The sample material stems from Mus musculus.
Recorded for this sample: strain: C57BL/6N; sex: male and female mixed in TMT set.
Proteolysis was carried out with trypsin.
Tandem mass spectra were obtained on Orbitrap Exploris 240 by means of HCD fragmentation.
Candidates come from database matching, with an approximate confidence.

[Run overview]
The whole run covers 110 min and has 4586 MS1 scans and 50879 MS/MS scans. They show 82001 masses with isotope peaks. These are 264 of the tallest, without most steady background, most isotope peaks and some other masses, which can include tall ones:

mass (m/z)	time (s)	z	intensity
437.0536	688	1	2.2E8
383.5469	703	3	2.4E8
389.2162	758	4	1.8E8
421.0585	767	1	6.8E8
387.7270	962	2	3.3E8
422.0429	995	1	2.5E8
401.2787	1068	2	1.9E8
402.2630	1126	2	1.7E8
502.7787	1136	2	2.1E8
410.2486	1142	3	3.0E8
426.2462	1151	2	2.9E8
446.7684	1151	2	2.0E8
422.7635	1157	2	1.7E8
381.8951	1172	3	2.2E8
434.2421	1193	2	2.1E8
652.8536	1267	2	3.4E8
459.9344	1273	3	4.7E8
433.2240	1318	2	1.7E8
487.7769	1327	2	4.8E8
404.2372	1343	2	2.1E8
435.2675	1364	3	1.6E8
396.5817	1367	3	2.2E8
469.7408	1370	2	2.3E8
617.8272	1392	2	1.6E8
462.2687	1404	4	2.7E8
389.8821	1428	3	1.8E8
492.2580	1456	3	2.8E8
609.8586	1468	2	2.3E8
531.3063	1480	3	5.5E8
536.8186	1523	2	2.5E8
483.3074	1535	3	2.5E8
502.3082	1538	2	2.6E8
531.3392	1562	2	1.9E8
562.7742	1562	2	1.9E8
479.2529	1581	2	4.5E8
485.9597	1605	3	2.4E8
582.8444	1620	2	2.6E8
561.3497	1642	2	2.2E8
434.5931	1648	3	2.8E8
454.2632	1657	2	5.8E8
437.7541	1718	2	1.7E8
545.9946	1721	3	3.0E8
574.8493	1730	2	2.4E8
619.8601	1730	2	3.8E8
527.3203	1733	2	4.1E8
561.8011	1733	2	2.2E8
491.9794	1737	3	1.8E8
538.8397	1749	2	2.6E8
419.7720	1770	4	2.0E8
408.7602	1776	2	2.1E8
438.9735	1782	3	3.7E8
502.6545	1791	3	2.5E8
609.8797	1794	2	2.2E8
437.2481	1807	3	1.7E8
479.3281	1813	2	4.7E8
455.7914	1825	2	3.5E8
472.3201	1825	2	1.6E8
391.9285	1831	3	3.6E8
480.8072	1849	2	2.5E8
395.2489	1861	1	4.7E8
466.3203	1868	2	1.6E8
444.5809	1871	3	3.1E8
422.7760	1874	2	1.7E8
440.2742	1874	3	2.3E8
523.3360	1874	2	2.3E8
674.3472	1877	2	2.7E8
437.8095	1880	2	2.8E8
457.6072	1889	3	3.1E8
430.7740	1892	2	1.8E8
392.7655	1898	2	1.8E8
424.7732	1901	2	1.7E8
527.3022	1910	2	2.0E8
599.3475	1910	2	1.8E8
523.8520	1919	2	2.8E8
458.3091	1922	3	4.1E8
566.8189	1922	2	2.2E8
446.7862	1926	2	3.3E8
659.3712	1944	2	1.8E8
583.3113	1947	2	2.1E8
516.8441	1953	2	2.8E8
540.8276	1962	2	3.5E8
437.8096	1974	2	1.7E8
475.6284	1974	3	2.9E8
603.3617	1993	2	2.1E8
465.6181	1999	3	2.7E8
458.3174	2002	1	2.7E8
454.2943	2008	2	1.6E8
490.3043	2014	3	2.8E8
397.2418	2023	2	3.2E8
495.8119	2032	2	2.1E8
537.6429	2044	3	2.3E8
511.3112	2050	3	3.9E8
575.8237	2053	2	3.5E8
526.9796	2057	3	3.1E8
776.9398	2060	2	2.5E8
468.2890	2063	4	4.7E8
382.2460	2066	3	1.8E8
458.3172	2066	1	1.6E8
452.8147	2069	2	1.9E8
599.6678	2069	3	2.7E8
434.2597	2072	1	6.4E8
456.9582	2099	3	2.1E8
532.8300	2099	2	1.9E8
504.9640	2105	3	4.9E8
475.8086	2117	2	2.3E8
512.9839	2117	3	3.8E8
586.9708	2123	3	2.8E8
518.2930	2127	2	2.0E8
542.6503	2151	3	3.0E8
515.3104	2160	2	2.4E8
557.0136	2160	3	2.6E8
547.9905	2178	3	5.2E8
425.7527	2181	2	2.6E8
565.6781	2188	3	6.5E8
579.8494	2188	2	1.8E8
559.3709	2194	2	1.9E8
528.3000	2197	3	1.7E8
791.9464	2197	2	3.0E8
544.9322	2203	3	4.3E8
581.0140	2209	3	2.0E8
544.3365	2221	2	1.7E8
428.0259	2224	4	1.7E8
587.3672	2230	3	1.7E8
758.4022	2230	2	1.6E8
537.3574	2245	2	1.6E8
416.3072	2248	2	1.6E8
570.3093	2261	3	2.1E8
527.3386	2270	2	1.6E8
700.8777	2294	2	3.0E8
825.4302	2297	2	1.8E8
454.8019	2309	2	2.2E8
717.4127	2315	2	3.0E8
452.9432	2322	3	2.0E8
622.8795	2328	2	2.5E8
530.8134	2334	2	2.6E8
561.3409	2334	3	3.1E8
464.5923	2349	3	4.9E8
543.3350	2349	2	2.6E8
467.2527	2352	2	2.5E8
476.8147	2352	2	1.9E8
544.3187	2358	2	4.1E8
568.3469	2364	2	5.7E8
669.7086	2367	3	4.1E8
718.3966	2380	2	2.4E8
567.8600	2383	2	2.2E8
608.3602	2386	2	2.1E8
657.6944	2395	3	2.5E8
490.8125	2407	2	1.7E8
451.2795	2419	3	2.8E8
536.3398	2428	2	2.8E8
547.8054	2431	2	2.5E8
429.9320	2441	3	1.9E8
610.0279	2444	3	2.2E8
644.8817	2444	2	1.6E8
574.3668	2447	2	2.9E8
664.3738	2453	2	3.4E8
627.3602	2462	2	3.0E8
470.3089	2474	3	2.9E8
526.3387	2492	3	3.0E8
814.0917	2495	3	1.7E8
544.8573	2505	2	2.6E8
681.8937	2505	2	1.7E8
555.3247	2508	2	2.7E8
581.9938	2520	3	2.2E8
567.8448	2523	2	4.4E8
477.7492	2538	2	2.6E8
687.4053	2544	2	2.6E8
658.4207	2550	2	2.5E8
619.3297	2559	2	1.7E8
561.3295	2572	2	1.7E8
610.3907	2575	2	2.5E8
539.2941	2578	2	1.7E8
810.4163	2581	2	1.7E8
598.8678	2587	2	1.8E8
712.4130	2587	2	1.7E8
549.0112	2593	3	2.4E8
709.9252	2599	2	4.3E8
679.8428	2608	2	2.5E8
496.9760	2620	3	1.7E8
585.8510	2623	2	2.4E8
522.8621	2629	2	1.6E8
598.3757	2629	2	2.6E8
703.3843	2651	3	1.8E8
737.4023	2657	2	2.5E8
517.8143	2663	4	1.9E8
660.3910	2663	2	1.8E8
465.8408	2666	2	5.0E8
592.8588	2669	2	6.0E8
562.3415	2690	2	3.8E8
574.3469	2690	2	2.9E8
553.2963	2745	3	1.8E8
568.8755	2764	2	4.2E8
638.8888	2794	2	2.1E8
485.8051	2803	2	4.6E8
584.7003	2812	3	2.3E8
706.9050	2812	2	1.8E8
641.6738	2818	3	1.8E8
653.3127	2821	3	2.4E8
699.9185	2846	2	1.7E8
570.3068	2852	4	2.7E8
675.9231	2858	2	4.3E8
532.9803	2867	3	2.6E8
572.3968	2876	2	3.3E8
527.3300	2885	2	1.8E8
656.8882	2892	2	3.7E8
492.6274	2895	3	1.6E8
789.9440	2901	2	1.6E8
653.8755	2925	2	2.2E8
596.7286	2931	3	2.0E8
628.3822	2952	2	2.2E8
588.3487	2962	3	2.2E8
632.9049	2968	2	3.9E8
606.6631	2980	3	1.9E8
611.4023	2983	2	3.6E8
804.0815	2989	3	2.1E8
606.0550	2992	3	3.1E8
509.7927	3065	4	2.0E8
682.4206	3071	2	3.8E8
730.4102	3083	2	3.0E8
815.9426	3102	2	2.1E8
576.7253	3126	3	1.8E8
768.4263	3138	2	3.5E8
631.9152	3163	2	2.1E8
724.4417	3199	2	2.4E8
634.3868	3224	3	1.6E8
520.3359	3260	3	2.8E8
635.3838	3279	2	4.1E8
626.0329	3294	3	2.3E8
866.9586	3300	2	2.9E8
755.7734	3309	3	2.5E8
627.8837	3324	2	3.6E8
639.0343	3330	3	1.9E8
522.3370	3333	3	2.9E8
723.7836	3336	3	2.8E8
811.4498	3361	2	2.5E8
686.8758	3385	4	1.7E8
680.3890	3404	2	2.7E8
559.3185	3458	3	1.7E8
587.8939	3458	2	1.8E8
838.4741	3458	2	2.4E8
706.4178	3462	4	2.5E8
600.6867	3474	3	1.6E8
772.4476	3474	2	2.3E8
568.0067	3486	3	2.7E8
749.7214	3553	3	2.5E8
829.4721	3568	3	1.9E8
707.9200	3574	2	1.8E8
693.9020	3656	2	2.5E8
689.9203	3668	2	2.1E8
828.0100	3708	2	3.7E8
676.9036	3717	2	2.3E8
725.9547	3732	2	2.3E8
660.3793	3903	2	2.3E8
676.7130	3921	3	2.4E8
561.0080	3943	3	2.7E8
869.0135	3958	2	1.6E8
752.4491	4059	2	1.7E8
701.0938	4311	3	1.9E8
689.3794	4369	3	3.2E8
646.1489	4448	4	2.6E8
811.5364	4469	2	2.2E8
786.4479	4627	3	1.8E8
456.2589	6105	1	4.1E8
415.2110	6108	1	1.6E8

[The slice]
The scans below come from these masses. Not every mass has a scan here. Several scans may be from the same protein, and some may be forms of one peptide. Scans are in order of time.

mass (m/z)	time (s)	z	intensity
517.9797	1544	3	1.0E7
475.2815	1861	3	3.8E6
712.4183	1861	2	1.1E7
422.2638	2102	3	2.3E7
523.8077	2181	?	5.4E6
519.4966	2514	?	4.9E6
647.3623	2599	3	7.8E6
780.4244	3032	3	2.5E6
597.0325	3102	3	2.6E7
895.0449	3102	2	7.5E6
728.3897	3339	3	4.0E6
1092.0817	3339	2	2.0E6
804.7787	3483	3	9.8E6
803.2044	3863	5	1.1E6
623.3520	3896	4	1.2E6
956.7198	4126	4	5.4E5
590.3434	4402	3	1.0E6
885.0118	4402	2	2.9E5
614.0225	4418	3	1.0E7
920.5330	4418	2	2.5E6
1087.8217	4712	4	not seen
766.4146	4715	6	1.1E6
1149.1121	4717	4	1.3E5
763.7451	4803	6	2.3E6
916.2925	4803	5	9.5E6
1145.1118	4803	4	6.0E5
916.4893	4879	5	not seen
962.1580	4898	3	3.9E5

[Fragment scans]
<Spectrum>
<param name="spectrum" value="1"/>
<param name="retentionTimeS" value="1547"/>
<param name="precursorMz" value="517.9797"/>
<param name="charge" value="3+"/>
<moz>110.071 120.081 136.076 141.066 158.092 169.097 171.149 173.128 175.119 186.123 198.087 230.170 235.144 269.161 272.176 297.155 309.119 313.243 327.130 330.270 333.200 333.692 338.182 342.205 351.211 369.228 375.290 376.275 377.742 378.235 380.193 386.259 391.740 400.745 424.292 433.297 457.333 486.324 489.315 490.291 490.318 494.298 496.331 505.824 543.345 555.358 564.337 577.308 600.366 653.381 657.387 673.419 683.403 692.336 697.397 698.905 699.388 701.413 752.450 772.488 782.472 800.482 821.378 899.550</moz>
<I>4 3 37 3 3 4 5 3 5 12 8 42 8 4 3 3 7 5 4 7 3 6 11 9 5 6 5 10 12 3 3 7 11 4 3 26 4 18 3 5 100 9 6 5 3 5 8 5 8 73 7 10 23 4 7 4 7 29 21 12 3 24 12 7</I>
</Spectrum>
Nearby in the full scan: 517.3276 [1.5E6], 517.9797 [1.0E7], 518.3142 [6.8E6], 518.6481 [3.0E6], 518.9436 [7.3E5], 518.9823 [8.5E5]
Rank 1: K[TMT6plex]QGGTVVYGGK[TMT6plex] - firm
Peak labels:
y1+	376.275
y2+	433.297
y3+	490.318
y4+	653.381
y5+	752.450
b2+	486.324
b3+	543.345
b3++	272.176
b4+	600.366
b5+	701.413
b5++	351.211
b6+	800.482
b6++	400.745
b7+	899.550
b5-H2O+	683.403
b5-H2O++	342.205
b6-H2O+	782.472
b6-H2O++	391.740
a1+	330.270
a5+	673.419
a6+	772.488
imm Y	136.076
intact tag	230.170

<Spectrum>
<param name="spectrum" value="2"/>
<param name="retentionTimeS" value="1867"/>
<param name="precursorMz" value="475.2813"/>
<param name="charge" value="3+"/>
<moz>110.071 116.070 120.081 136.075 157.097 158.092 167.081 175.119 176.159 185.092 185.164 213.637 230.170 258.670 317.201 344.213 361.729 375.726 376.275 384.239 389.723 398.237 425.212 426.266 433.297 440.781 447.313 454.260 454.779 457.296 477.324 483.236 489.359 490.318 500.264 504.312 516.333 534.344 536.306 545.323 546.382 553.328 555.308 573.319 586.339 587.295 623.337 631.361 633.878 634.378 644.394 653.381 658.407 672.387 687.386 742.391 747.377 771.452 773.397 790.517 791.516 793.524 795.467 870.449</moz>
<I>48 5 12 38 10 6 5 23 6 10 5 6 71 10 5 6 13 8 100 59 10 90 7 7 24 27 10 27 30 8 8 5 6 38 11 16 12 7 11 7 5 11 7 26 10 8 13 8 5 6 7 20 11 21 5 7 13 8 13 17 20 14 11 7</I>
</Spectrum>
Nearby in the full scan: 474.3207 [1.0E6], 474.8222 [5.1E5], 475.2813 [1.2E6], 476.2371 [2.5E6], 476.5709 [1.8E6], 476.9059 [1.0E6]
Against scan 1, the neutral mass is about 128.10 Da lighter. Shared peaks include that scan's y1+, y2+, y3+ and y4+. Shifted by that mass: scan 1's b5+ to 573.319 (b4+ here), b6+ to 672.387 (b5+ here), b7+ to 771.452 (b6+ here).
Rank 1: [TMT6plex]-QGGTVVYGGK[TMT6plex] - firm
Peak labels:
y1+	376.275
y2+	433.297
y3+	490.318
y4+	653.381
y6++	426.266
b4+	573.319
b5+	672.387
b6+	771.452
b3-H2O+	454.260
b4-H2O+	555.308
a4+	545.323
a5+	644.394
imm Y	136.075
intact tag	230.170

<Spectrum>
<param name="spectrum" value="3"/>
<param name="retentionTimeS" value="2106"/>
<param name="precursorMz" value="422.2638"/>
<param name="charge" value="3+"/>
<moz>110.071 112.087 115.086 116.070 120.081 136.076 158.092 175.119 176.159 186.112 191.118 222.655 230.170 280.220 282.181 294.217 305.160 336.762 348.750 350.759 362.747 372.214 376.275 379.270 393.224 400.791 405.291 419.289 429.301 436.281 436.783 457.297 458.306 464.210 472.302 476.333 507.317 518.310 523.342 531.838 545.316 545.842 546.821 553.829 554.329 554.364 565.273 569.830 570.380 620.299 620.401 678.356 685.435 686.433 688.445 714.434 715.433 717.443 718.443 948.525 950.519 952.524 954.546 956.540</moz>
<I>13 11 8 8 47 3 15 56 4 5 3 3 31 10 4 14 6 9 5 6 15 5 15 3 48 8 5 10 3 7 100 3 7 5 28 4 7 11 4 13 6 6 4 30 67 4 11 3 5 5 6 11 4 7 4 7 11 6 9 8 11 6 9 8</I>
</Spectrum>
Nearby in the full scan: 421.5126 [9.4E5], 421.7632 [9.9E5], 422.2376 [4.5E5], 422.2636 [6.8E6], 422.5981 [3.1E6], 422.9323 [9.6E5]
Rank 1: [TMT6plex]-K[TMT6plex]IGDAFR - firm
Peak labels:
y1+	175.119
y3+	393.224
y5+	565.273
y6+	678.356
b1++	294.217
b2++	350.759
b3++	379.270
b4++	436.783
b5++	472.302
b6++	545.842
y1-NH3+	158.092
y2-NH3+	305.160
imm R-NH3	112.087
imm F	120.081
intact tag	230.170

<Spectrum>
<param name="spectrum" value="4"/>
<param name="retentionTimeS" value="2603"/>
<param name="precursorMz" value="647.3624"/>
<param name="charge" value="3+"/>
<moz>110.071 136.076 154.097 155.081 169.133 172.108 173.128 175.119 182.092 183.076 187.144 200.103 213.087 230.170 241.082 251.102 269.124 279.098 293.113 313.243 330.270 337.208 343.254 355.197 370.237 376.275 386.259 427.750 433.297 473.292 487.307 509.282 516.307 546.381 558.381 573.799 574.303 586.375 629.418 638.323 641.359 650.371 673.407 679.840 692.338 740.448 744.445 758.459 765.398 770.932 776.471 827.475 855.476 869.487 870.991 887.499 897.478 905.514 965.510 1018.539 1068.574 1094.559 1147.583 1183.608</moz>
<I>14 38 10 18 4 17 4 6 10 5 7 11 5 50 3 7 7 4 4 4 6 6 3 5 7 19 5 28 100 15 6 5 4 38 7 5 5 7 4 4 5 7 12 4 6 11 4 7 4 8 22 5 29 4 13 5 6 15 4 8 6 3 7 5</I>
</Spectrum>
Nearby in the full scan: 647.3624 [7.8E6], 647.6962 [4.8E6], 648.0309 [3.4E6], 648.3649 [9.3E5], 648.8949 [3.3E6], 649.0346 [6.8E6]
Rank 1: QASLK[TMT6plex]DYEETIGK[TMT6plex] - firm
Peak labels:
y1+	376.275
y2+	433.297
y3+	546.381
y5+	776.471
y6+	905.514
y7+	1068.574
y8+	1183.608
y9++	770.932
y10++	827.475
y11++	870.991
b2+	200.103
y4-H2O+	629.418
y5-H2O+	758.459
y6-H2O+	887.499
b2-H2O+	182.092
b2-NH3+	183.076
b3-H2O+	269.124
b5-NH3+	740.448
b5-H2O++	370.237
b6-NH3+	855.476
b6-H2O++	427.750
b7-NH3+	1018.539
b7-H2O++	509.282
b8-NH3+	1147.583
b8-H2O++	573.799
b9-H2O++	638.323
a2+	172.108
parent-H2O+++	641.359
internal DY-CO	251.102
internal DY	279.098
internal YE	293.113
internal K[TMT6plex]D	473.292
internal SLK[TMT6plex]	558.381
internal LK[TMT6plex]D	586.375
internal SLK[TMT6plex]D	673.407
internal K[TMT6plex]DYE	765.398
imm Y	136.076
intact tag	230.170
b8-H2O++ 13C	574.303

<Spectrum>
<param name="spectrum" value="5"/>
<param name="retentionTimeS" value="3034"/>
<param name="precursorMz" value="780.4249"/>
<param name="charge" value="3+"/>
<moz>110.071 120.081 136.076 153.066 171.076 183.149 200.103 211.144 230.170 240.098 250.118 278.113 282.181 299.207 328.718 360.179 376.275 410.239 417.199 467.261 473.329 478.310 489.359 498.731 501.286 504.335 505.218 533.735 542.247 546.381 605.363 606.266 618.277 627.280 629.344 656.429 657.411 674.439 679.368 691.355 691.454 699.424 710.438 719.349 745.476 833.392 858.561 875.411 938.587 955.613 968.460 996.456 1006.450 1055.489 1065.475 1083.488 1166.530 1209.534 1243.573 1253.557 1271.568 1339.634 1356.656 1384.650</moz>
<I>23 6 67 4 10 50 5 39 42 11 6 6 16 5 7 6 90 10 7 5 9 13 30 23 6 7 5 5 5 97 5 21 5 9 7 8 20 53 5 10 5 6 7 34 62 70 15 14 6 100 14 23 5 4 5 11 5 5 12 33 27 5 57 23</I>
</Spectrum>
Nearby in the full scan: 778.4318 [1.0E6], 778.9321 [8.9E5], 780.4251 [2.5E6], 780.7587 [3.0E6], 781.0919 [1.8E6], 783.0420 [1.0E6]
Rank 1: RSTC[Carbamidomethyl]TINYSTSLPLAQGIK[TMT6plex] - firm
Peak labels:
y1+	376.275
y2+	489.359
y3+	546.381
y4+	674.439
y5+	745.476
y6+	858.561
y7+	955.613
y7++	478.310
b4+	505.218
b5+	606.266
b6+	719.349
b6++	360.179
b7+	833.392
b7++	417.199
b8+	996.456
b8++	498.731
b9+	1083.488
b9++	542.247
b11+	1271.568
b12+	1384.650
y4-H2O+	656.429
y4-NH3+	657.411
y7-NH3+	938.587
b9-H2O+	1065.475
b9-NH3++	533.735
b10-H2O+	1166.530
b11-H2O+	1253.557
b11-H2O++	627.280
a6+	691.355
a8+	968.460
a9+	1055.489
a11+	1243.573
a12+	1356.656
internal LP-CO	183.149
internal AQ	200.103
internal LP	211.144
internal NY-CO	250.118
internal NY	278.113
internal PLA	282.181
internal PLAQ	410.239
internal PLAQG	467.261
imm Y	136.076
intact tag	230.170

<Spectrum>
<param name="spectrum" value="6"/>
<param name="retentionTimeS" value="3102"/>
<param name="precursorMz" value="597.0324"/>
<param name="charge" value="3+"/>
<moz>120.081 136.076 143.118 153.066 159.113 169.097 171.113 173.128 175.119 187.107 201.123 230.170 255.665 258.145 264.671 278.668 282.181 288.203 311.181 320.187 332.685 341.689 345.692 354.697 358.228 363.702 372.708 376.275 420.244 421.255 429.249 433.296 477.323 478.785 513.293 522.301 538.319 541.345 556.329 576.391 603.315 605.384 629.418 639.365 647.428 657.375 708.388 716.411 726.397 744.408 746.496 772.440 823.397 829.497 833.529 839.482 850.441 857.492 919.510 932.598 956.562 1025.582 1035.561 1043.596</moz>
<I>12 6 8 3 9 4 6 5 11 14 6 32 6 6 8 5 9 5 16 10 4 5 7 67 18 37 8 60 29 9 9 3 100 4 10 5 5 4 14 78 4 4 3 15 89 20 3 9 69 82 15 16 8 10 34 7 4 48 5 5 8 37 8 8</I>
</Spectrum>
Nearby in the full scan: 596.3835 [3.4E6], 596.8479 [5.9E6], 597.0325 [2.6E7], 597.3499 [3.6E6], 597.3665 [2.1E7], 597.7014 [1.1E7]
Rank 1: [TMT6plex]-GAPTTSLVSVAVTK[TMT6plex] - firm
Peak labels:
y1+	376.275
y2+	477.323
y3+	576.391
y4+	647.428
y5+	746.496
y6+	833.529
y7+	932.598
b2+	358.228
b4+	556.329
b5+	657.375
b6+	744.408
b7+	857.492
b8+	956.562
b9+	1043.596
y4-H2O+	629.418
b4-H2O+	538.319
b5-H2O+	639.365
b6-H2O+	726.397
b7-H2O+	839.482
b9-H2O+	1025.582
a6+	716.411
a7+	829.497
internal VA-CO	143.118
internal VS-CO	159.113
internal AP	169.097
internal VA	171.113
internal SL-CO	173.128
internal VS	187.107
internal SL	201.123
internal SVA	258.145
intact tag	230.170
Another precursor seems to contribute: [TMT6plex]-LTVNDFVR, charge 2, m/z 596.85; its peaks: y1+ 175.119, y3+ 421.255, b5+ 772.440, y7+ 850.441, b6+ 919.510

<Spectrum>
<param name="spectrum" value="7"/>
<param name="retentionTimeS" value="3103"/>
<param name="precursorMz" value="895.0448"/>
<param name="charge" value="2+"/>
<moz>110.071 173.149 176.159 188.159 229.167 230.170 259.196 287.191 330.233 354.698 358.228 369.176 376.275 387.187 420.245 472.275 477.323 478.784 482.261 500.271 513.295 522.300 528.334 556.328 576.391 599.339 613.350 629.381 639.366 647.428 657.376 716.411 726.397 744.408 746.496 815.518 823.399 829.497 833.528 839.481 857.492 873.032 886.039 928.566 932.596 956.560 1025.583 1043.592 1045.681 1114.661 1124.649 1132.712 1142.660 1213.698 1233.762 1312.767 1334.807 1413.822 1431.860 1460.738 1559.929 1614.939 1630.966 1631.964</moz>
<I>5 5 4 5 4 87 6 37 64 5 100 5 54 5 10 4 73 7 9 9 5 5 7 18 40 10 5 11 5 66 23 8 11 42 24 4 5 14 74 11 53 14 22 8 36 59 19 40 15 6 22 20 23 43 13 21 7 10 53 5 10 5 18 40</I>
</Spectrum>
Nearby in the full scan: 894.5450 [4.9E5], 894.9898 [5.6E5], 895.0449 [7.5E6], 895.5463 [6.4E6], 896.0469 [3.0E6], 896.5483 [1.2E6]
Same neutral mass as scan 6, in a different charge state and at about the same time. Recurring here: that scan's b9+, y1+, y2+, y3+, y4+, y5+, y6+ and y7+.
Rank 1: [TMT6plex]-GAPTTSLVSVAVTK[TMT6plex] - firm
Peak labels:
y1+	376.275
y2+	477.323
y3+	576.391
y4+	647.428
y5+	746.496
y6+	833.528
y7+	932.596
y8+	1045.681
y9+	1132.712
y10+	1233.762
y11+	1334.807
y12+	1431.860
b1+	287.191
b2+	358.228
b4+	556.328
b5+	657.376
b6+	744.408
b7+	857.492
b8+	956.560
b9+	1043.592
b10+	1142.660
b11+	1213.698
b12+	1312.767
b13+	1413.822
y6-H2O+	815.518
b5-H2O+	639.366
b6-H2O+	726.397
b7-H2O+	839.481
b9-H2O+	1025.583
b10-H2O+	1124.649
a1+	259.196
a2+	330.233
a4+	528.334
a5+	629.381
a6+	716.411
a7+	829.497
a8+	928.566
a10+	1114.661
parent-H2O++	886.039
internal PTTS	387.187
internal PTTSL	500.271
internal PTTSLV	599.339
intact tag	230.170

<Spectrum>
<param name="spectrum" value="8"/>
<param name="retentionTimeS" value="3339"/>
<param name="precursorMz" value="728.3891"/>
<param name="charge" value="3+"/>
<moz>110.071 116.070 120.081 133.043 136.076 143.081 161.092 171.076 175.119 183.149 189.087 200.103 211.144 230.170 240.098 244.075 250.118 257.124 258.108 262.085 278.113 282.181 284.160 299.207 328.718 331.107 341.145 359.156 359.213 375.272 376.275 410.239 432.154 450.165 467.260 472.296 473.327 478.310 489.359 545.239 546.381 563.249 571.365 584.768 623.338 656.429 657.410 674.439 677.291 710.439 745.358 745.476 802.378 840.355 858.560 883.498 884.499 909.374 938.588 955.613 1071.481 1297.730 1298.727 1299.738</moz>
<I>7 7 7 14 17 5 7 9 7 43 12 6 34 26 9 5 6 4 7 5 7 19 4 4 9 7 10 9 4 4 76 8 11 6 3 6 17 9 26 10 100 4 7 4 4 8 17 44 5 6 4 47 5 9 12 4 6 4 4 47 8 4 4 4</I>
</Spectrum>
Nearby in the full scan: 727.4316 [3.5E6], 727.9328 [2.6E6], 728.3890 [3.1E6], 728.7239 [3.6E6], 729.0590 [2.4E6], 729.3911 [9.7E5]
Relative to scan 5, this peptide measures about 156.11 Da lighter. The peaks in common include that scan's y1+, y2+, y3+, y4+, y5+, y6+, y7+ and y7++. Shifted by that mass: scan 5's b5+ to 450.165 (b4+ here), b6+ to 563.249 (b5+ here), b7+ to 677.291 (b6+ here), b8+ to 840.355 (b7+ here).
Rank 1: STC[Carbamidomethyl]TINYSTSLPLAQGIK[TMT6plex] - firm
Peak labels:
y1+	376.275
y2+	489.359
y3+	546.381
y4+	674.439
y5+	745.476
y6+	858.560
y7+	955.613
y7++	478.310
b2+	189.087
b4+	450.165
b5+	563.249
b6+	677.291
b7+	840.355
y4-H2O+	656.429
y4-NH3+	657.410
y7-NH3+	938.588
b2-H2O+	171.076
b3-H2O+	331.107
b4-H2O+	432.154
b5-H2O+	545.239
b8-H2O+	909.374
a2+	161.092
internal LP-CO	183.149
internal AQ	200.103
internal LP	211.144
internal TC[Carbamidomethyl]-H2O	244.075
internal NY-CO	250.118
internal AQG	257.124
internal TC[Carbamidomethyl]	262.085
internal NY	278.113
internal PLA	282.181
internal PLAQ	410.239
internal PLAQG	467.260
imm C(cam)	133.043
imm Y	136.076
intact tag	230.170

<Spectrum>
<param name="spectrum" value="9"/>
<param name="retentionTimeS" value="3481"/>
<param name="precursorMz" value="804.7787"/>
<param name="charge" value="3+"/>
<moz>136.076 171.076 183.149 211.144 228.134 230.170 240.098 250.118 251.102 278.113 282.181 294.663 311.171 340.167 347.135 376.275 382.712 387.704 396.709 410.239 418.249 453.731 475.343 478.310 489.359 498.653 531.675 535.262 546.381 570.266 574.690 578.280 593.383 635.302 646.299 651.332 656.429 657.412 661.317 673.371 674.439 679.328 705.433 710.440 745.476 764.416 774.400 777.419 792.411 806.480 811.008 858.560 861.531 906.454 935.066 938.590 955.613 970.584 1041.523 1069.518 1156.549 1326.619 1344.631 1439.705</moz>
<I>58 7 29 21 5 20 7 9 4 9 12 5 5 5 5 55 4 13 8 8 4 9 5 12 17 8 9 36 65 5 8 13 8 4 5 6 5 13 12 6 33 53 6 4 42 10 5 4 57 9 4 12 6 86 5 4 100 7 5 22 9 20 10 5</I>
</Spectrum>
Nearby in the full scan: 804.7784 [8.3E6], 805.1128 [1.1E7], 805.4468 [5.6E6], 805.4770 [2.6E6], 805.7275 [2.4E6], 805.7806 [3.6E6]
Against scan 8, this peptide measures about 229.17 Da heavier. Recurring here: that scan's y1+, y2+, y3+, y4+, y5+, y6+, y7+ and y7++. Shifted by that mass: scan 8's b2+ to 418.249, b4+ to 679.328, b5+ to 792.411, b6+ to 906.454, b7+ to 1069.518.
Rank 1: [TMT6plex]-STC[Carbamidomethyl]TINYSTSLPLAQGIK[TMT6plex] - firm
Peak labels:
y1+	376.275
y2+	489.359
y3+	546.381
y4+	674.439
y5+	745.476
y6+	858.560
y7+	955.613
y7++	478.310
b2+	418.249
b3+	578.280
b4+	679.328
b5+	792.411
b6+	906.454
b7+	1069.518
b8+	1156.549
b10+	1344.631
y4-H2O+	656.429
y4-NH3+	657.412
y7-NH3+	938.590
b4-H2O+	661.317
b5-H2O+	774.400
b10-H2O+	1326.619
b11-H2O+	1439.705
a4+	651.332
a5+	764.416
a7+	1041.523
internal LP-CO	183.149
internal LP	211.144
internal IN	228.134
internal NY-CO	250.118
internal YS	251.102
internal NY	278.113
internal PLA	282.181
internal PLAQ	410.239
imm Y	136.076
intact tag	230.170

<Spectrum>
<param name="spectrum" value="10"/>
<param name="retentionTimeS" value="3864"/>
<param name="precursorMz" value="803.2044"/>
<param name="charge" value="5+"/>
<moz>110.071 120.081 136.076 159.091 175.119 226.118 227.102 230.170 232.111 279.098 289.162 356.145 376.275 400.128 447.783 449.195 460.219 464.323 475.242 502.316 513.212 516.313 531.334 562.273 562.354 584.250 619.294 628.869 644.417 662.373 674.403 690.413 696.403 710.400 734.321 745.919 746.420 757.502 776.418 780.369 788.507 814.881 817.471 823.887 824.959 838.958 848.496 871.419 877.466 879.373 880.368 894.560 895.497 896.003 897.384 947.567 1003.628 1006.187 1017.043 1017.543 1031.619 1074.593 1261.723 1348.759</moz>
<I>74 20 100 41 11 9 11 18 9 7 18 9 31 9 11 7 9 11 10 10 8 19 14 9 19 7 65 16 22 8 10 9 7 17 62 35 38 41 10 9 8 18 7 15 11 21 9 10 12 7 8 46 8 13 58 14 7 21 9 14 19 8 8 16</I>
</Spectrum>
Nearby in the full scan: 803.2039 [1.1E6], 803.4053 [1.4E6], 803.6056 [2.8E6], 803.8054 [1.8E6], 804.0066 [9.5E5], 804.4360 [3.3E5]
Rank 1: [TMT6plex]-STLLIHHPQYAWLQDLGLREDNEGVYN[Deamidated]GSWGGR - firm
Peak labels:
y1+	175.119
y3+	289.162
y4+	475.242
y5+	562.273
y6+	619.294
y7+	734.321
y8+	897.384
y8++	449.195
b3+	531.334
b4+	644.417
b5+	757.502
b6+	894.560
b6++	447.783
b7+	1031.619
b7++	516.313
b9++	628.869
b10++	710.400
b11++	745.919
b12++	838.958
b13++	895.497
b15++	1017.043
b24+++	1006.187
y8-H2O+	879.373
a7+	1003.628
internal PQ	226.118
internal YN[Deamidated]	279.098
internal PQYA	460.219
imm H	110.071
imm Y	136.076
imm W	159.091
intact tag	230.170
b11++ 13C	746.420
b13++ 13C	896.003
b15++ 13C	1017.543

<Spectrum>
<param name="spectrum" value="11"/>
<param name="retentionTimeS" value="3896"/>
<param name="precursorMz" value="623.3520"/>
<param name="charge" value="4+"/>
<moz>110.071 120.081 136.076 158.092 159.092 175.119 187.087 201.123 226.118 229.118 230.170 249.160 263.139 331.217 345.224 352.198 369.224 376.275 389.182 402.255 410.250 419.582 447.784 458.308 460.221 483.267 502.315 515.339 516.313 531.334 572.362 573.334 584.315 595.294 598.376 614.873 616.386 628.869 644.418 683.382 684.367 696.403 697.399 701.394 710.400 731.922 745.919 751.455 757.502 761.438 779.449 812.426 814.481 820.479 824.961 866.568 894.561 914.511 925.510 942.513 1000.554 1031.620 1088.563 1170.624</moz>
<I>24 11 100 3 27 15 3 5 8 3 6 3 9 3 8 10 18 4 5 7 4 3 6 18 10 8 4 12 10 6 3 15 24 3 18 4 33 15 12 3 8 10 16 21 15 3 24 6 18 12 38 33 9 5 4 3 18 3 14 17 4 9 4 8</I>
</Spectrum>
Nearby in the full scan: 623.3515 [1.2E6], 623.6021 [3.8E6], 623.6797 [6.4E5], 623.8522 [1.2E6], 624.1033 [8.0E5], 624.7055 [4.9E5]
Compared with scan 10, the neutral mass is about 1521.61 Da lighter. Recurring here: scan 10's b6+, b6++, b7+, b7++, b9++, b10++, b11++ and y1+.
Rank 1: [TMT6plex]-STLLIHHPQYAWLQDLGLR - firm
Peak labels:
y1+	175.119
y3+	345.224
y4+	458.308
y5+	573.334
y6+	701.394
y7+	814.481
y8+	1000.554
b3+	531.334
b4+	644.418
b5+	757.502
b6+	894.561
b6++	447.784
b7+	1031.620
b7++	516.313
b9++	628.869
b9+++	419.582
b10++	710.400
b11++	745.919
y1-NH3+	158.092
y6-H2O+	683.382
y6-NH3+	684.367
a6+	866.568
internal DL-CO	201.123
internal PQ	226.118
internal DL	229.118
internal PQY	389.182
internal PQYA	460.221
imm H	110.071
imm Y	136.076
imm W	159.092
intact tag	230.170
Another precursor seems to contribute: [TMT6plex]-TALTYYLDITNPPR, charge 3, m/z 623.01; its peaks: y3+ 369.224, b2+ 402.255, y4+ 483.267, b3+ 515.339, y5+ 584.315, b4+ 616.386, y6+ 697.399, b5+ 779.449, y7+ 812.426, y8+ 925.510, b6+ 942.513, b8+ 1170.624

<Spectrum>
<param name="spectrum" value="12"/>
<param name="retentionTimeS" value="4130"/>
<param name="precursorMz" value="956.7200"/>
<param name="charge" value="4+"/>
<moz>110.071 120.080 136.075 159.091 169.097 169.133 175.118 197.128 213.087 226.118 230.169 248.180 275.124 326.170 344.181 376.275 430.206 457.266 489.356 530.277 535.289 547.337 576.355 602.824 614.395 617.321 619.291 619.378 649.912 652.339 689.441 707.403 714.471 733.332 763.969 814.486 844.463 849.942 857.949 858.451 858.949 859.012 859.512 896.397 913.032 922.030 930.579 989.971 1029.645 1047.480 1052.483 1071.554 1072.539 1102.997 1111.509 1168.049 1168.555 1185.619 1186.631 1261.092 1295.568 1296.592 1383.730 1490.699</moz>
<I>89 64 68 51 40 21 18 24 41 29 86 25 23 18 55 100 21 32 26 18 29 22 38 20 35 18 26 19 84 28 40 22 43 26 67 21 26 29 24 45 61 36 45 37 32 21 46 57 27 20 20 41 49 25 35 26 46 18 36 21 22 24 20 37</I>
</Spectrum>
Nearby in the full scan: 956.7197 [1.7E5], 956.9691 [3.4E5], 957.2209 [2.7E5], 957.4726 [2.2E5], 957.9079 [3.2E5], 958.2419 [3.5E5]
Rank 1: [Acetyl]-STLLIHHPQYAWLQDLGLREDNEGVYNGSWGGR - firm
Peak labels:
y1+	175.118
y6+	619.291
y7+	733.332
y8+	896.397
y10+	1052.483
y12+	1295.568
y18++	989.971
y19++	1047.480
y20++	1111.509
y21++	1168.049
y22++	1261.092
y26++	1490.699
b3+	344.181
b4+	457.266
b6+	707.403
b7+	844.463
b9++	535.289
b11++	652.339
y20-NH3++	1102.997
b2-H2O+	213.087
b3-H2O+	326.170
imm H	110.071
imm Y	136.075
imm W	159.091
y21++ 13C	1168.555

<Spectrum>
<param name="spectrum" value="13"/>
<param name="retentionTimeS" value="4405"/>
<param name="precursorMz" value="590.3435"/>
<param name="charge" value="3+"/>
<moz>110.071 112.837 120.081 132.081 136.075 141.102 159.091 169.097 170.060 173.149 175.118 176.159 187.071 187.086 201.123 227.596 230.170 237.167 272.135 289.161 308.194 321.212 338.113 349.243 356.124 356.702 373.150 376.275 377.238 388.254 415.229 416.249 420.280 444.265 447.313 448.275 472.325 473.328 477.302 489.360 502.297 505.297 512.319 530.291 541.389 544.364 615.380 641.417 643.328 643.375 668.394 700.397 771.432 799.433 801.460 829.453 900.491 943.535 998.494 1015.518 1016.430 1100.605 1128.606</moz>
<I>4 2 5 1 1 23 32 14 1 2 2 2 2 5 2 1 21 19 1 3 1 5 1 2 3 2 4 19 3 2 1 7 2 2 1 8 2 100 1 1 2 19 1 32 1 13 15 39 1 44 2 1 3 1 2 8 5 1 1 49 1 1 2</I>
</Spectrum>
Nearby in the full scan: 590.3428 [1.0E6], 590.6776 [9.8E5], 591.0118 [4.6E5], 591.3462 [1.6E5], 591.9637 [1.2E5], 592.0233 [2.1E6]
Rank 1: [TMT6plex]-WNIWADIPAPK[TMT6plex] - firm
Peak labels:
y1+	376.275
y2+	473.328
y2++	237.167
y3+	544.364
y4+	641.417
y4++	321.212
b1+	416.249
b2+	530.291
b3+	643.375
b4+	829.453
b5+	900.491
b6+	1015.518
b7+	1128.606
b6-NH3+	998.494
a1+	388.254
a2+	502.297
a3+	615.380
a4+	801.460
a7+	1100.605
internal PA-CO	141.102
internal PA	169.097
internal AD	187.071
internal WAD	373.150
imm W	159.091
intact tag	230.170

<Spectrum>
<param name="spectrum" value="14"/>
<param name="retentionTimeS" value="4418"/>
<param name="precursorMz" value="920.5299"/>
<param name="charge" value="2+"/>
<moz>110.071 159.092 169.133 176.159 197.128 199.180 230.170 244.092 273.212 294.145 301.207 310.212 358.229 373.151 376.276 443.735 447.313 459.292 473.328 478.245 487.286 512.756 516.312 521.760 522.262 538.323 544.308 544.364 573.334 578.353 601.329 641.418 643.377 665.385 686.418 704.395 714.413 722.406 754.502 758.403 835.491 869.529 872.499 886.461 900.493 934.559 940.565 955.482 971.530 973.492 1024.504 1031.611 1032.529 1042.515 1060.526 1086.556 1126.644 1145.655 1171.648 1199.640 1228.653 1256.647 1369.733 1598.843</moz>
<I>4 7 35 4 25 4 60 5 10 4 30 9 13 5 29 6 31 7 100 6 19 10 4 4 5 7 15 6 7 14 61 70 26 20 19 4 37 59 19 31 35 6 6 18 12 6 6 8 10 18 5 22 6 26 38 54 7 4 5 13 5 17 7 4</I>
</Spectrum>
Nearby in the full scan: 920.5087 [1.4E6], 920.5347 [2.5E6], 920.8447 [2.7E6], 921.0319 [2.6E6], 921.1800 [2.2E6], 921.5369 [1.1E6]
Relative to scan 13, the neutral mass is about 71.04 Da heavier. Recurring here: that scan's y1+, y2+, y3+ and y4+. Shifted by that mass: that scan's b1+ to 487.286 (b2+ here), b2+ to 601.329 (b3+ here), b3+ to 714.413 (b4+ here), b4+ to 900.493 (b5+ here), b5+ to 971.530 (b6+ here).
Rank 1: [TMT6plex]-AWNIWADIPAPK[TMT6plex] - firm
Peak labels:
y1+	376.276
y2+	473.328
y3+	544.364
y4+	641.418
y5+	754.502
y6+	869.529
y7+	940.565
y8+	1126.644
b1+	301.207
b2+	487.286
b3+	601.329
b4+	714.413
b5+	900.493
b6+	971.530
b7+	1086.556
b8+	1199.640
a1+	273.212
a2+	459.292
a3+	573.334
a4+	686.418
a5+	872.499
a8+	1171.648
internal WAD	373.151
imm W	159.092
intact tag	230.170

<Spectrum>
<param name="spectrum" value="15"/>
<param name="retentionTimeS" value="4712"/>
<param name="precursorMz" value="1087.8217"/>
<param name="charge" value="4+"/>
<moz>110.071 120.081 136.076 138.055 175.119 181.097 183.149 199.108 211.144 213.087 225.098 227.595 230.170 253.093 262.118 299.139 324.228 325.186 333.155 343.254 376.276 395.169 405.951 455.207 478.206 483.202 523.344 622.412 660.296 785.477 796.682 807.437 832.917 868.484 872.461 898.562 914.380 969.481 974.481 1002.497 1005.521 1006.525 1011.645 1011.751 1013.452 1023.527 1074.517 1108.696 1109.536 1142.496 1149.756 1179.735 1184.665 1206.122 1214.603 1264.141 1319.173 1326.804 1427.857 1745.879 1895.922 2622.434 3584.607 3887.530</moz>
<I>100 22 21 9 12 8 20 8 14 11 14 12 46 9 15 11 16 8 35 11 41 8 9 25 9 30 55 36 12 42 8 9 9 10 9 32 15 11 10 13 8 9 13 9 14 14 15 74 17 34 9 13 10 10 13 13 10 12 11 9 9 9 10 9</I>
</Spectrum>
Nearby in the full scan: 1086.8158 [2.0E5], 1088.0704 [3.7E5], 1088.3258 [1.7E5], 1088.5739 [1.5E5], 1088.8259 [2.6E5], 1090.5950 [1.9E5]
Rank 1: VMDHPGNYVEPTIVTGLAHDAPIVHQETFAPILYVFK[TMT6plex] - good
Peak labels:
y1+	376.276
y2+	523.344
y3+	622.412
y4+	785.477
y5+	898.562
y6+	1011.645
y7+	1108.696
y8+	1179.735
y9+	1326.804
y10+	1427.857
b4+	483.202
b8+	914.380
b9+	1013.452
b10+	1142.496
b21++	1109.536
b23++	1214.603
b24++	1264.141
b27+++	974.481
a4+	455.207
internal PT-H2O	181.097
internal PI-CO	183.149
internal PT	199.108
internal PI	211.144
internal DH-CO	225.098
internal DH	253.093
internal PIL	324.228
internal HQE	395.169
internal PGNYVE	660.296
imm H	110.071
imm F	120.081
imm Y	136.076
intact tag	230.170

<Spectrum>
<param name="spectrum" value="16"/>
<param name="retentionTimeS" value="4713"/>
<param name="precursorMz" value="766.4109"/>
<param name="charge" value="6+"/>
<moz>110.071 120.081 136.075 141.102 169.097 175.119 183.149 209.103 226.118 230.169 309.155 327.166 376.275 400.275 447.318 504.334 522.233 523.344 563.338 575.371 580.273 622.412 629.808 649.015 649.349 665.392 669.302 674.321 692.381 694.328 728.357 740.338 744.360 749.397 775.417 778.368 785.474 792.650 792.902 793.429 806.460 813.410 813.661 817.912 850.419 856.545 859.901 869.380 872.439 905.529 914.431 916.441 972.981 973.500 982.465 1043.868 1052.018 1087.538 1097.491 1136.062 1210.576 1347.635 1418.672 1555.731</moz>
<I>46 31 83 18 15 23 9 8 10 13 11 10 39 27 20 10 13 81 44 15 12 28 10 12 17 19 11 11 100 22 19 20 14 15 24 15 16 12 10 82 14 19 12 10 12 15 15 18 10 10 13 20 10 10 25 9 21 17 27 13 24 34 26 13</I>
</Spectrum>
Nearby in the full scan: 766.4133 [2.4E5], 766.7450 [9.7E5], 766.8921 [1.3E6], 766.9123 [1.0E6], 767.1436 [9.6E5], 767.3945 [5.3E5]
Compared with scan 15, the neutral mass is about 245.16 Da heavier. Shared peaks include that scan's y1+, y2+, y3+ and y4+. Moved by the same mass: that scan's b4+ to 728.357.
Rank 1: [TMT6plex]-VM[Oxidation]DHPGNYVEPTIVTGLAHDAPIVHQETFAPILYVFK[TMT6plex] - tentative
Peak labels:
y1+	376.275
y2+	523.344
y3+	622.412
y4+	785.474
b4+	728.357
b8++	580.273
b9++	629.808
b10++	694.328
imm H	110.071
imm F	120.081
imm Y	136.075
intact tag	230.169
Another precursor seems to contribute: [TMT6plex]-GIYETPAGTILYHAHLDIEAFTMDR, charge 4, m/z 766.64; its peaks: y1+ 175.119, b2+ 400.275, y4+ 522.233, b3+ 563.338, y5+ 669.302, b4+ 692.381, y6+ 740.338, b5+ 793.429, y7+ 869.380, y8+ 982.465, y9+ 1097.491, y10+ 1210.576, y11+ 1347.635, y12+ 1418.672, y13+ 1555.731

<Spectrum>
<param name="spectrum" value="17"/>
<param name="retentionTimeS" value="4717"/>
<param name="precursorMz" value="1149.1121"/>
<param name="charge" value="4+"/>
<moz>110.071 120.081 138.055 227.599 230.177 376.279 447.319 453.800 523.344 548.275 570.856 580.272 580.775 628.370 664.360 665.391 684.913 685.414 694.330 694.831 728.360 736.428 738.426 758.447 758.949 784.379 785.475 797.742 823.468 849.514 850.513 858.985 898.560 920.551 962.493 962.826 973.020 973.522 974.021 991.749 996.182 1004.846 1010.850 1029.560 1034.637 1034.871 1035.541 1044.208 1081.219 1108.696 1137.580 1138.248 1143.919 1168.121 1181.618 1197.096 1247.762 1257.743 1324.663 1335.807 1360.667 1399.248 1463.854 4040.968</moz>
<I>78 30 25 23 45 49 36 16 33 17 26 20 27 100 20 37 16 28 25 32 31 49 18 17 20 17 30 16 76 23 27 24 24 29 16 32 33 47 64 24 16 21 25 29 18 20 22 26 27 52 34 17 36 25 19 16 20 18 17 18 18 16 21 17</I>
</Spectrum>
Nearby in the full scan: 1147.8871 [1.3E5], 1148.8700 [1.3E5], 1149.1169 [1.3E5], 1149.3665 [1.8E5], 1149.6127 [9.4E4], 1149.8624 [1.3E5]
Relative to scan 15, this peptide measures about 245.16 Da heavier. The peaks in common include scan 15's y1+, y2+, y4+, y5+ and y7+. Moved by the same mass: scan 15's b4+ to 728.360.
Rank 1: [TMT6plex]-VM[Oxidation]DHPGNYVEPTIVTGLAHDAPIVHQETFAPILYVFK[TMT6plex] - good
Peak labels:
y1+	376.279
y2+	523.344
y4+	785.475
y5+	898.560
y7+	1108.696
b4+	728.360
b8++	580.272
b10++	694.330
b4-CH4SO+	664.360
b12-H2O++	784.379
imm H	110.071
imm F	120.081
b8++ 13C	580.775
b10++ 13C	694.831

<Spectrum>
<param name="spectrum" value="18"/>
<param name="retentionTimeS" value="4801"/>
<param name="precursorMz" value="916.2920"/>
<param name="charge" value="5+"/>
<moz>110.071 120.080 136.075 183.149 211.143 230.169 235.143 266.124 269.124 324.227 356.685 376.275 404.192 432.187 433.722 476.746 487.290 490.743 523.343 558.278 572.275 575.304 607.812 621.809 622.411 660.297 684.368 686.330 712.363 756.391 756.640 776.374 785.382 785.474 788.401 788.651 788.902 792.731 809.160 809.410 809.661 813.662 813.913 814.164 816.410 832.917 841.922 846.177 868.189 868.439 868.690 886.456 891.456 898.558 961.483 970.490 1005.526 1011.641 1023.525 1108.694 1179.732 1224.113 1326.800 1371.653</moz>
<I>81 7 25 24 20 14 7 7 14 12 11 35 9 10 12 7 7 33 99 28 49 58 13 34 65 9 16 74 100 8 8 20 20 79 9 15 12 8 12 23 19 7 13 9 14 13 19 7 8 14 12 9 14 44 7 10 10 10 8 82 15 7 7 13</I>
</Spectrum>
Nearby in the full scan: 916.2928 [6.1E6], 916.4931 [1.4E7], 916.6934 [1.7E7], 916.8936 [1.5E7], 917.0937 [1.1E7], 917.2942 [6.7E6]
Relative to scan 15, this peptide measures about 229.17 Da heavier. Shared peaks include scan 15's y2+, y3+, y4+, y5+, y6+, y7+, y8+ and y9+. Shifted by that mass, divided by the ion's charge: that scan's b4+ to 712.363, b10+ to 1371.653, b21++ to 1224.113.
Rank 1: [TMT6plex]-VMDHPGNYVEPTIVTGLAHDAPIVHQETFAPILYVFK[TMT6plex] - firm
Peak labels:
y1+	376.275
y2+	523.343
y3+	622.411
y4+	785.474
y5+	898.558
y6+	1011.641
y7+	1108.694
y8+	1179.732
y9+	1326.800
b3+	575.304
b4+	712.363
b4++	356.685
b5+	809.410
b6++	433.722
b7++	490.743
b8++	572.275
b9++	621.809
b10+	1371.653
b10++	686.330
b12++	785.382
b13++	841.922
b14++	891.456
b16++	970.490
b20+++	792.731
b21++	1224.113
b21+++	816.410
b23+++	886.456
b12-H2O++	776.374
b13-H2O++	832.917
b16-H2O++	961.483
a4+	684.368
internal PI-CO	183.149
internal PI	211.143
internal HQ	266.124
internal PGN	269.124
internal PIL	324.227
internal PGNY	432.187
internal PILY	487.290
internal PGNYVE	660.297
imm H	110.071
imm F	120.080
imm Y	136.075
intact tag	230.169

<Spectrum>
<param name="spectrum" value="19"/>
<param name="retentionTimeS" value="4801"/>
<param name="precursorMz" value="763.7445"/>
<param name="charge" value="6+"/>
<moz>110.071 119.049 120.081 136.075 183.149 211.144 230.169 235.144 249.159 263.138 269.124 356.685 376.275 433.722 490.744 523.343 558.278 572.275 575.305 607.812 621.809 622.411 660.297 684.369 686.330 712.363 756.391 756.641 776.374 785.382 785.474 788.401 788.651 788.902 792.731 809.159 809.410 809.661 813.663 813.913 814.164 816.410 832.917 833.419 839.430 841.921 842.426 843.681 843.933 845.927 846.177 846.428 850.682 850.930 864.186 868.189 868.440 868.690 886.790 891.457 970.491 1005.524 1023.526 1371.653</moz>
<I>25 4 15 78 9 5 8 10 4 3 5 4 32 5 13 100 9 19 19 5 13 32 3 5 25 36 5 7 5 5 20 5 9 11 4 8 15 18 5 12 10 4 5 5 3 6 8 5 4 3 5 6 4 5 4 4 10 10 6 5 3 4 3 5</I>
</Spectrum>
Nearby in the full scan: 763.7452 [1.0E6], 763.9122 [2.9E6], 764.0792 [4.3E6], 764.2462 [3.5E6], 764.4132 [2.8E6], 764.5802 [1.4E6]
The same neutral mass as scan 18, in a different charge state and at about the same time. Recurring here: that scan's b14++, b16++, b20+++, b21+++, y1+, y2+, y3+ and y4+.
Rank 1: [TMT6plex]-VMDHPGNYVEPTIVTGLAHDAPIVHQETFAPILYVFK[TMT6plex] - firm
Peak labels:
y1+	376.275
y2+	523.343
y3+	622.411
y4+	785.474
b3+	575.305
b4+	712.363
b4++	356.685
b5+	809.410
b6++	433.722
b7++	490.744
b8++	572.275
b9++	621.809
b10+	1371.653
b10++	686.330
b12++	785.382
b13++	841.921
b14++	891.457
b16++	970.491
b20+++	792.731
b21+++	816.410
b12-H2O++	776.374
b13-H2O++	832.917
a4+	684.369
internal PI-CO	183.149
internal PI	211.144
internal YV-CO	235.144
internal YV	263.138
internal PGN	269.124
internal PGNYVE	660.297
imm H	110.071
imm F	120.081
imm Y	136.075
intact tag	230.169
b13-H2O++ 13C	833.419
b13++ 13C	842.426

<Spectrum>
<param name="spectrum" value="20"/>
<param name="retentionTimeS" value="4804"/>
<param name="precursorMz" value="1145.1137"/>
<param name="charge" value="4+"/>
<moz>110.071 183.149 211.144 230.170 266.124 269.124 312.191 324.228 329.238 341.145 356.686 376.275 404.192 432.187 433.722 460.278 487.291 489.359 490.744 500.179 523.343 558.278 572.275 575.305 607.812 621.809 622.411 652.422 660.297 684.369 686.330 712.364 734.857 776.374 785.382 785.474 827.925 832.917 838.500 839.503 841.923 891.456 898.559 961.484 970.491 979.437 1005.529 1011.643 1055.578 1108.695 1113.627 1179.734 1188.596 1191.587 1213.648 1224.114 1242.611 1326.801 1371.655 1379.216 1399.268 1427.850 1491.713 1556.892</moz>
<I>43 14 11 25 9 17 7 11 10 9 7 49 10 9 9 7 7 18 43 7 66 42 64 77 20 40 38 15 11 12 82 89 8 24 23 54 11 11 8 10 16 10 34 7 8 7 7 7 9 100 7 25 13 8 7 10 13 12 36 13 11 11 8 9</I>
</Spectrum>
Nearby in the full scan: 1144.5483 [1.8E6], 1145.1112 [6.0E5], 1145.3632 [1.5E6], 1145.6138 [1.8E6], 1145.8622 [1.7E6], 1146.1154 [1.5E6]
The same neutral mass as scan 18, at another charge and at about the same time. Shared peaks include that scan's y2+, y3+, y4+, y5+, y6+, y7+, y8+ and y9+.
Rank 1: [TMT6plex]-VMDHPGNYVEPTIVTGLAHDAPIVHQETFAPILYVFK[TMT6plex] - firm
Peak labels:
y1+	376.275
y2+	523.343
y3+	622.411
y4+	785.474
y5+	898.559
y6+	1011.643
y7+	1108.695
y8+	1179.734
y9+	1326.801
y10+	1427.850
y11+	1556.892
b1+	329.238
b2+	460.278
b3+	575.305
b4+	712.364
b4++	356.686
b6++	433.722
b7++	490.744
b8++	572.275
b9+	1242.611
b9++	621.809
b10+	1371.655
b10++	686.330
b11++	734.857
b12++	785.382
b13++	841.923
b14++	891.456
b16++	970.491
b20++	1188.596
b21++	1224.114
b12-H2O++	776.374
b13-H2O++	832.917
b16-H2O++	961.484
a4+	684.369
internal PI-CO	183.149
internal PI	211.144
internal HQ	266.124
internal PGN	269.124
internal PTI	312.191
internal PIL	324.228
internal PGNY	432.187
internal PILY	487.291
internal PGNYVE	660.297
imm H	110.071
intact tag	230.170

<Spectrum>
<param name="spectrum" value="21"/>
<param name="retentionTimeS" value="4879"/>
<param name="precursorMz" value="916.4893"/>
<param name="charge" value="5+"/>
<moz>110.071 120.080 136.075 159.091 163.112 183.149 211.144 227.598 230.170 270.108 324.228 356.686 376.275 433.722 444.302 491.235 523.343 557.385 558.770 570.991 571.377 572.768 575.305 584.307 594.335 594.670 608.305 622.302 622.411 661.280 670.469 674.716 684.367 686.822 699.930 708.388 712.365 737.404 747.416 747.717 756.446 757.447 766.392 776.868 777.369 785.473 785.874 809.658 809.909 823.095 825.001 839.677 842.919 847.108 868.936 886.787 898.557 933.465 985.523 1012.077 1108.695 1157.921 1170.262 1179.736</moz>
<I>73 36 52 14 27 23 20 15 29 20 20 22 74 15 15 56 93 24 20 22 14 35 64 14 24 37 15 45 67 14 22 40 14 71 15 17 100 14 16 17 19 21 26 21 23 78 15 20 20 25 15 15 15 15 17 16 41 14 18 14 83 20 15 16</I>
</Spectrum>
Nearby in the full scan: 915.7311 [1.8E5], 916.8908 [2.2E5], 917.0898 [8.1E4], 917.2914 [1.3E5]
Relative to scan 20, the neutral mass is about 0.98 Da heavier. Recurring here: scan 20's b6++, y1+, y2+, y3+, y4+, y5+, y7+ and y8+. Moved by the same mass, divided by the ion's charge: scan 20's b7++ to 491.235, b8++ to 572.768, b9++ to 622.302, b10++ to 686.822, b12++ to 785.874.
Rank 1: [TMT6plex]-VMDHPGN[Deamidated]YVEPTIVTGLAHDAPIVHQETFAPILYVFK[TMT6plex] - good
Peak labels:
y1+	376.275
y2+	523.343
y3+	622.411
y4+	785.473
y5+	898.557
y7+	1108.695
y8+	1179.736
b3+	575.305
b4+	712.365
b4++	356.686
b6++	433.722
b7++	491.235
b8++	572.768
b9++	622.302
b10++	686.822
b12++	785.874
b23+++	886.787
b12-H2O++	776.868
b15-H2O++	933.465
a4+	684.367
internal PI-CO	183.149
internal PI	211.144
internal PGN[Deamidated]	270.108
internal PIL	324.228
internal PGN[Deamidated]YVE	661.280
imm H	110.071
imm F	120.080
imm Y	136.075
intact tag	230.170
b12-H2O++ 13C	777.369

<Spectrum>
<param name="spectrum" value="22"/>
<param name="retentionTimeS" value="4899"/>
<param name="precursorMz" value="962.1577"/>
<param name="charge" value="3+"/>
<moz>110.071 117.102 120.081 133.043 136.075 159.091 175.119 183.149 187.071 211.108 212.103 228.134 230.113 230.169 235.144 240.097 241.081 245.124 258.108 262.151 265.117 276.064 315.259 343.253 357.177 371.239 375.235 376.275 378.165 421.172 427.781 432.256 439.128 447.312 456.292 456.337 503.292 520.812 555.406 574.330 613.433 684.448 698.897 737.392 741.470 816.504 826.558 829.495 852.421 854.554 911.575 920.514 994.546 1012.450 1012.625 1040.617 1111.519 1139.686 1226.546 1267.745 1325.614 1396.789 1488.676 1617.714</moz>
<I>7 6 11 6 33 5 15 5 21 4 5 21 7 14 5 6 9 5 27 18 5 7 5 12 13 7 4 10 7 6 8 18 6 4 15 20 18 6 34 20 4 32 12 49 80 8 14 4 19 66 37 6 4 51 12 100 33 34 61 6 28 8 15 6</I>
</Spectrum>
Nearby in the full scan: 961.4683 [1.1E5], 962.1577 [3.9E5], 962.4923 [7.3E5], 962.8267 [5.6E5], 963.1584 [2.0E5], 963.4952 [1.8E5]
Rank 1: [TMT6plex]-ILVEGIGEVQEYVDVC[Carbamidomethyl]DYAAGLSR - firm
Peak labels:
y1+	175.119
y2+	262.151
y3+	375.235
y4+	432.256
y5+	503.292
y6+	574.330
y7+	737.392
y8+	852.421
y9+	1012.450
y10+	1111.519
y11+	1226.546
y12+	1325.614
y13+	1488.676
y14+	1617.714
b1+	343.253
b2+	456.337
b3+	555.406
b4+	684.448
b5+	741.470
b6+	854.554
b7+	911.575
b8+	1040.617
b9+	1139.686
b10+	1267.745
b11+	1396.789
y2-NH3+	245.124
a1+	315.259
a6+	826.558
a8+	1012.625
internal EG	187.071
internal VQ	228.134
internal QE-CO	230.113
internal QE-H2O	240.097
internal QE	258.108
internal C[Carbamidomethyl]D	276.064
internal EVQ	357.177
internal YVD	378.165
internal QEY	421.172
internal C[Carbamidomethyl]DY	439.128
imm C(cam)	133.043
imm Y	136.075
intact tag	230.169

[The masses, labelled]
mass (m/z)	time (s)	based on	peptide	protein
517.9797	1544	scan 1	K[TMT6plex]QGGTVVYGGK[TMT6plex]	Aldh7a1
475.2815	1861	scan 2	[TMT6plex]-QGGTVVYGGK[TMT6plex]	Aldh7a1
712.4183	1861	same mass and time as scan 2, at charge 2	[TMT6plex]-QGGTVVYGGK[TMT6plex]	Aldh7a1
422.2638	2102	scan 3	[TMT6plex]-K[TMT6plex]IGDAFR	Aldh7a1
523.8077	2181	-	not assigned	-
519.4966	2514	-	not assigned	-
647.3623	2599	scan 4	QASLK[TMT6plex]DYEETIGK[TMT6plex]	Aldh7a1
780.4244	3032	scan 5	RSTC[Carbamidomethyl]TINYSTSLPLAQGIK[TMT6plex]	Aldh7a1
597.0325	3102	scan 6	[TMT6plex]-GAPTTSLVSVAVTK[TMT6plex]	Aldh7a1
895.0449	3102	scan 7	[TMT6plex]-GAPTTSLVSVAVTK[TMT6plex]	Aldh7a1
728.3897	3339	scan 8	STC[Carbamidomethyl]TINYSTSLPLAQGIK[TMT6plex]	Aldh7a1
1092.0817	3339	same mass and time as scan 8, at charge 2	STC[Carbamidomethyl]TINYSTSLPLAQGIK[TMT6plex]	Aldh7a1
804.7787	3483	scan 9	[TMT6plex]-STC[Carbamidomethyl]TINYSTSLPLAQGIK[TMT6plex]	Aldh7a1
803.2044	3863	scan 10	[TMT6plex]-STLLIHHPQYAWLQDLGLREDNEGVYN[Deamidated]GSWGGR	Aldh7a1
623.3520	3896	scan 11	[TMT6plex]-STLLIHHPQYAWLQDLGLR	Aldh7a1
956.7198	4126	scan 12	[Acetyl]-STLLIHHPQYAWLQDLGLREDNEGVYNGSWGGR	Aldh7a1
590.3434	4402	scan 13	[TMT6plex]-WNIWADIPAPK[TMT6plex]	Aldh7a1
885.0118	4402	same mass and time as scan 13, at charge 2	[TMT6plex]-WNIWADIPAPK[TMT6plex]	Aldh7a1
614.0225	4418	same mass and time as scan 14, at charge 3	[TMT6plex]-AWNIWADIPAPK[TMT6plex]	Aldh7a1
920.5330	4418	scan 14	[TMT6plex]-AWNIWADIPAPK[TMT6plex]	Aldh7a1
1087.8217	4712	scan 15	VMDHPGNYVEPTIVTGLAHDAPIVHQETFAPILYVFK[TMT6plex]	Aldh7a1
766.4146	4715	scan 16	[TMT6plex]-VM[Oxidation]DHPGNYVEPTIVTGLAHDAPIVHQETFAPILYVFK[TMT6plex] (uncertain)	Aldh7a1, if the peptide is right
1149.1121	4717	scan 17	[TMT6plex]-VM[Oxidation]DHPGNYVEPTIVTGLAHDAPIVHQETFAPILYVFK[TMT6plex]	Aldh7a1
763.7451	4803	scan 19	[TMT6plex]-VMDHPGNYVEPTIVTGLAHDAPIVHQETFAPILYVFK[TMT6plex]	Aldh7a1
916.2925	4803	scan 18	[TMT6plex]-VMDHPGNYVEPTIVTGLAHDAPIVHQETFAPILYVFK[TMT6plex]	Aldh7a1
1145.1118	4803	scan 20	[TMT6plex]-VMDHPGNYVEPTIVTGLAHDAPIVHQETFAPILYVFK[TMT6plex]	Aldh7a1
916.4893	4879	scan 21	[TMT6plex]-VMDHPGN[Deamidated]YVEPTIVTGLAHDAPIVHQETFAPILYVFK[TMT6plex]	Aldh7a1
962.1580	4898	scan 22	[TMT6plex]-ILVEGIGEVQEYVDVC[Carbamidomethyl]DYAAGLSR	Aldh7a1

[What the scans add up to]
- Scans 1, 2, 3, 4, 5, 6, 7, 8, 9, 10, 11, 12, 13, 14, 15, 17, 18, 19, 20, 21 and 22: 13 peptides of Alpha-aminoadipic semialdehyde dehydrogenase (Aldh7a1, Q9DBF1). These scans cover residues 30-62, 82-94, 98-109, 116-122, 139-162, 219-232, 390-437 and 519-537 of its 539 residues. Scan 16 may belong here too.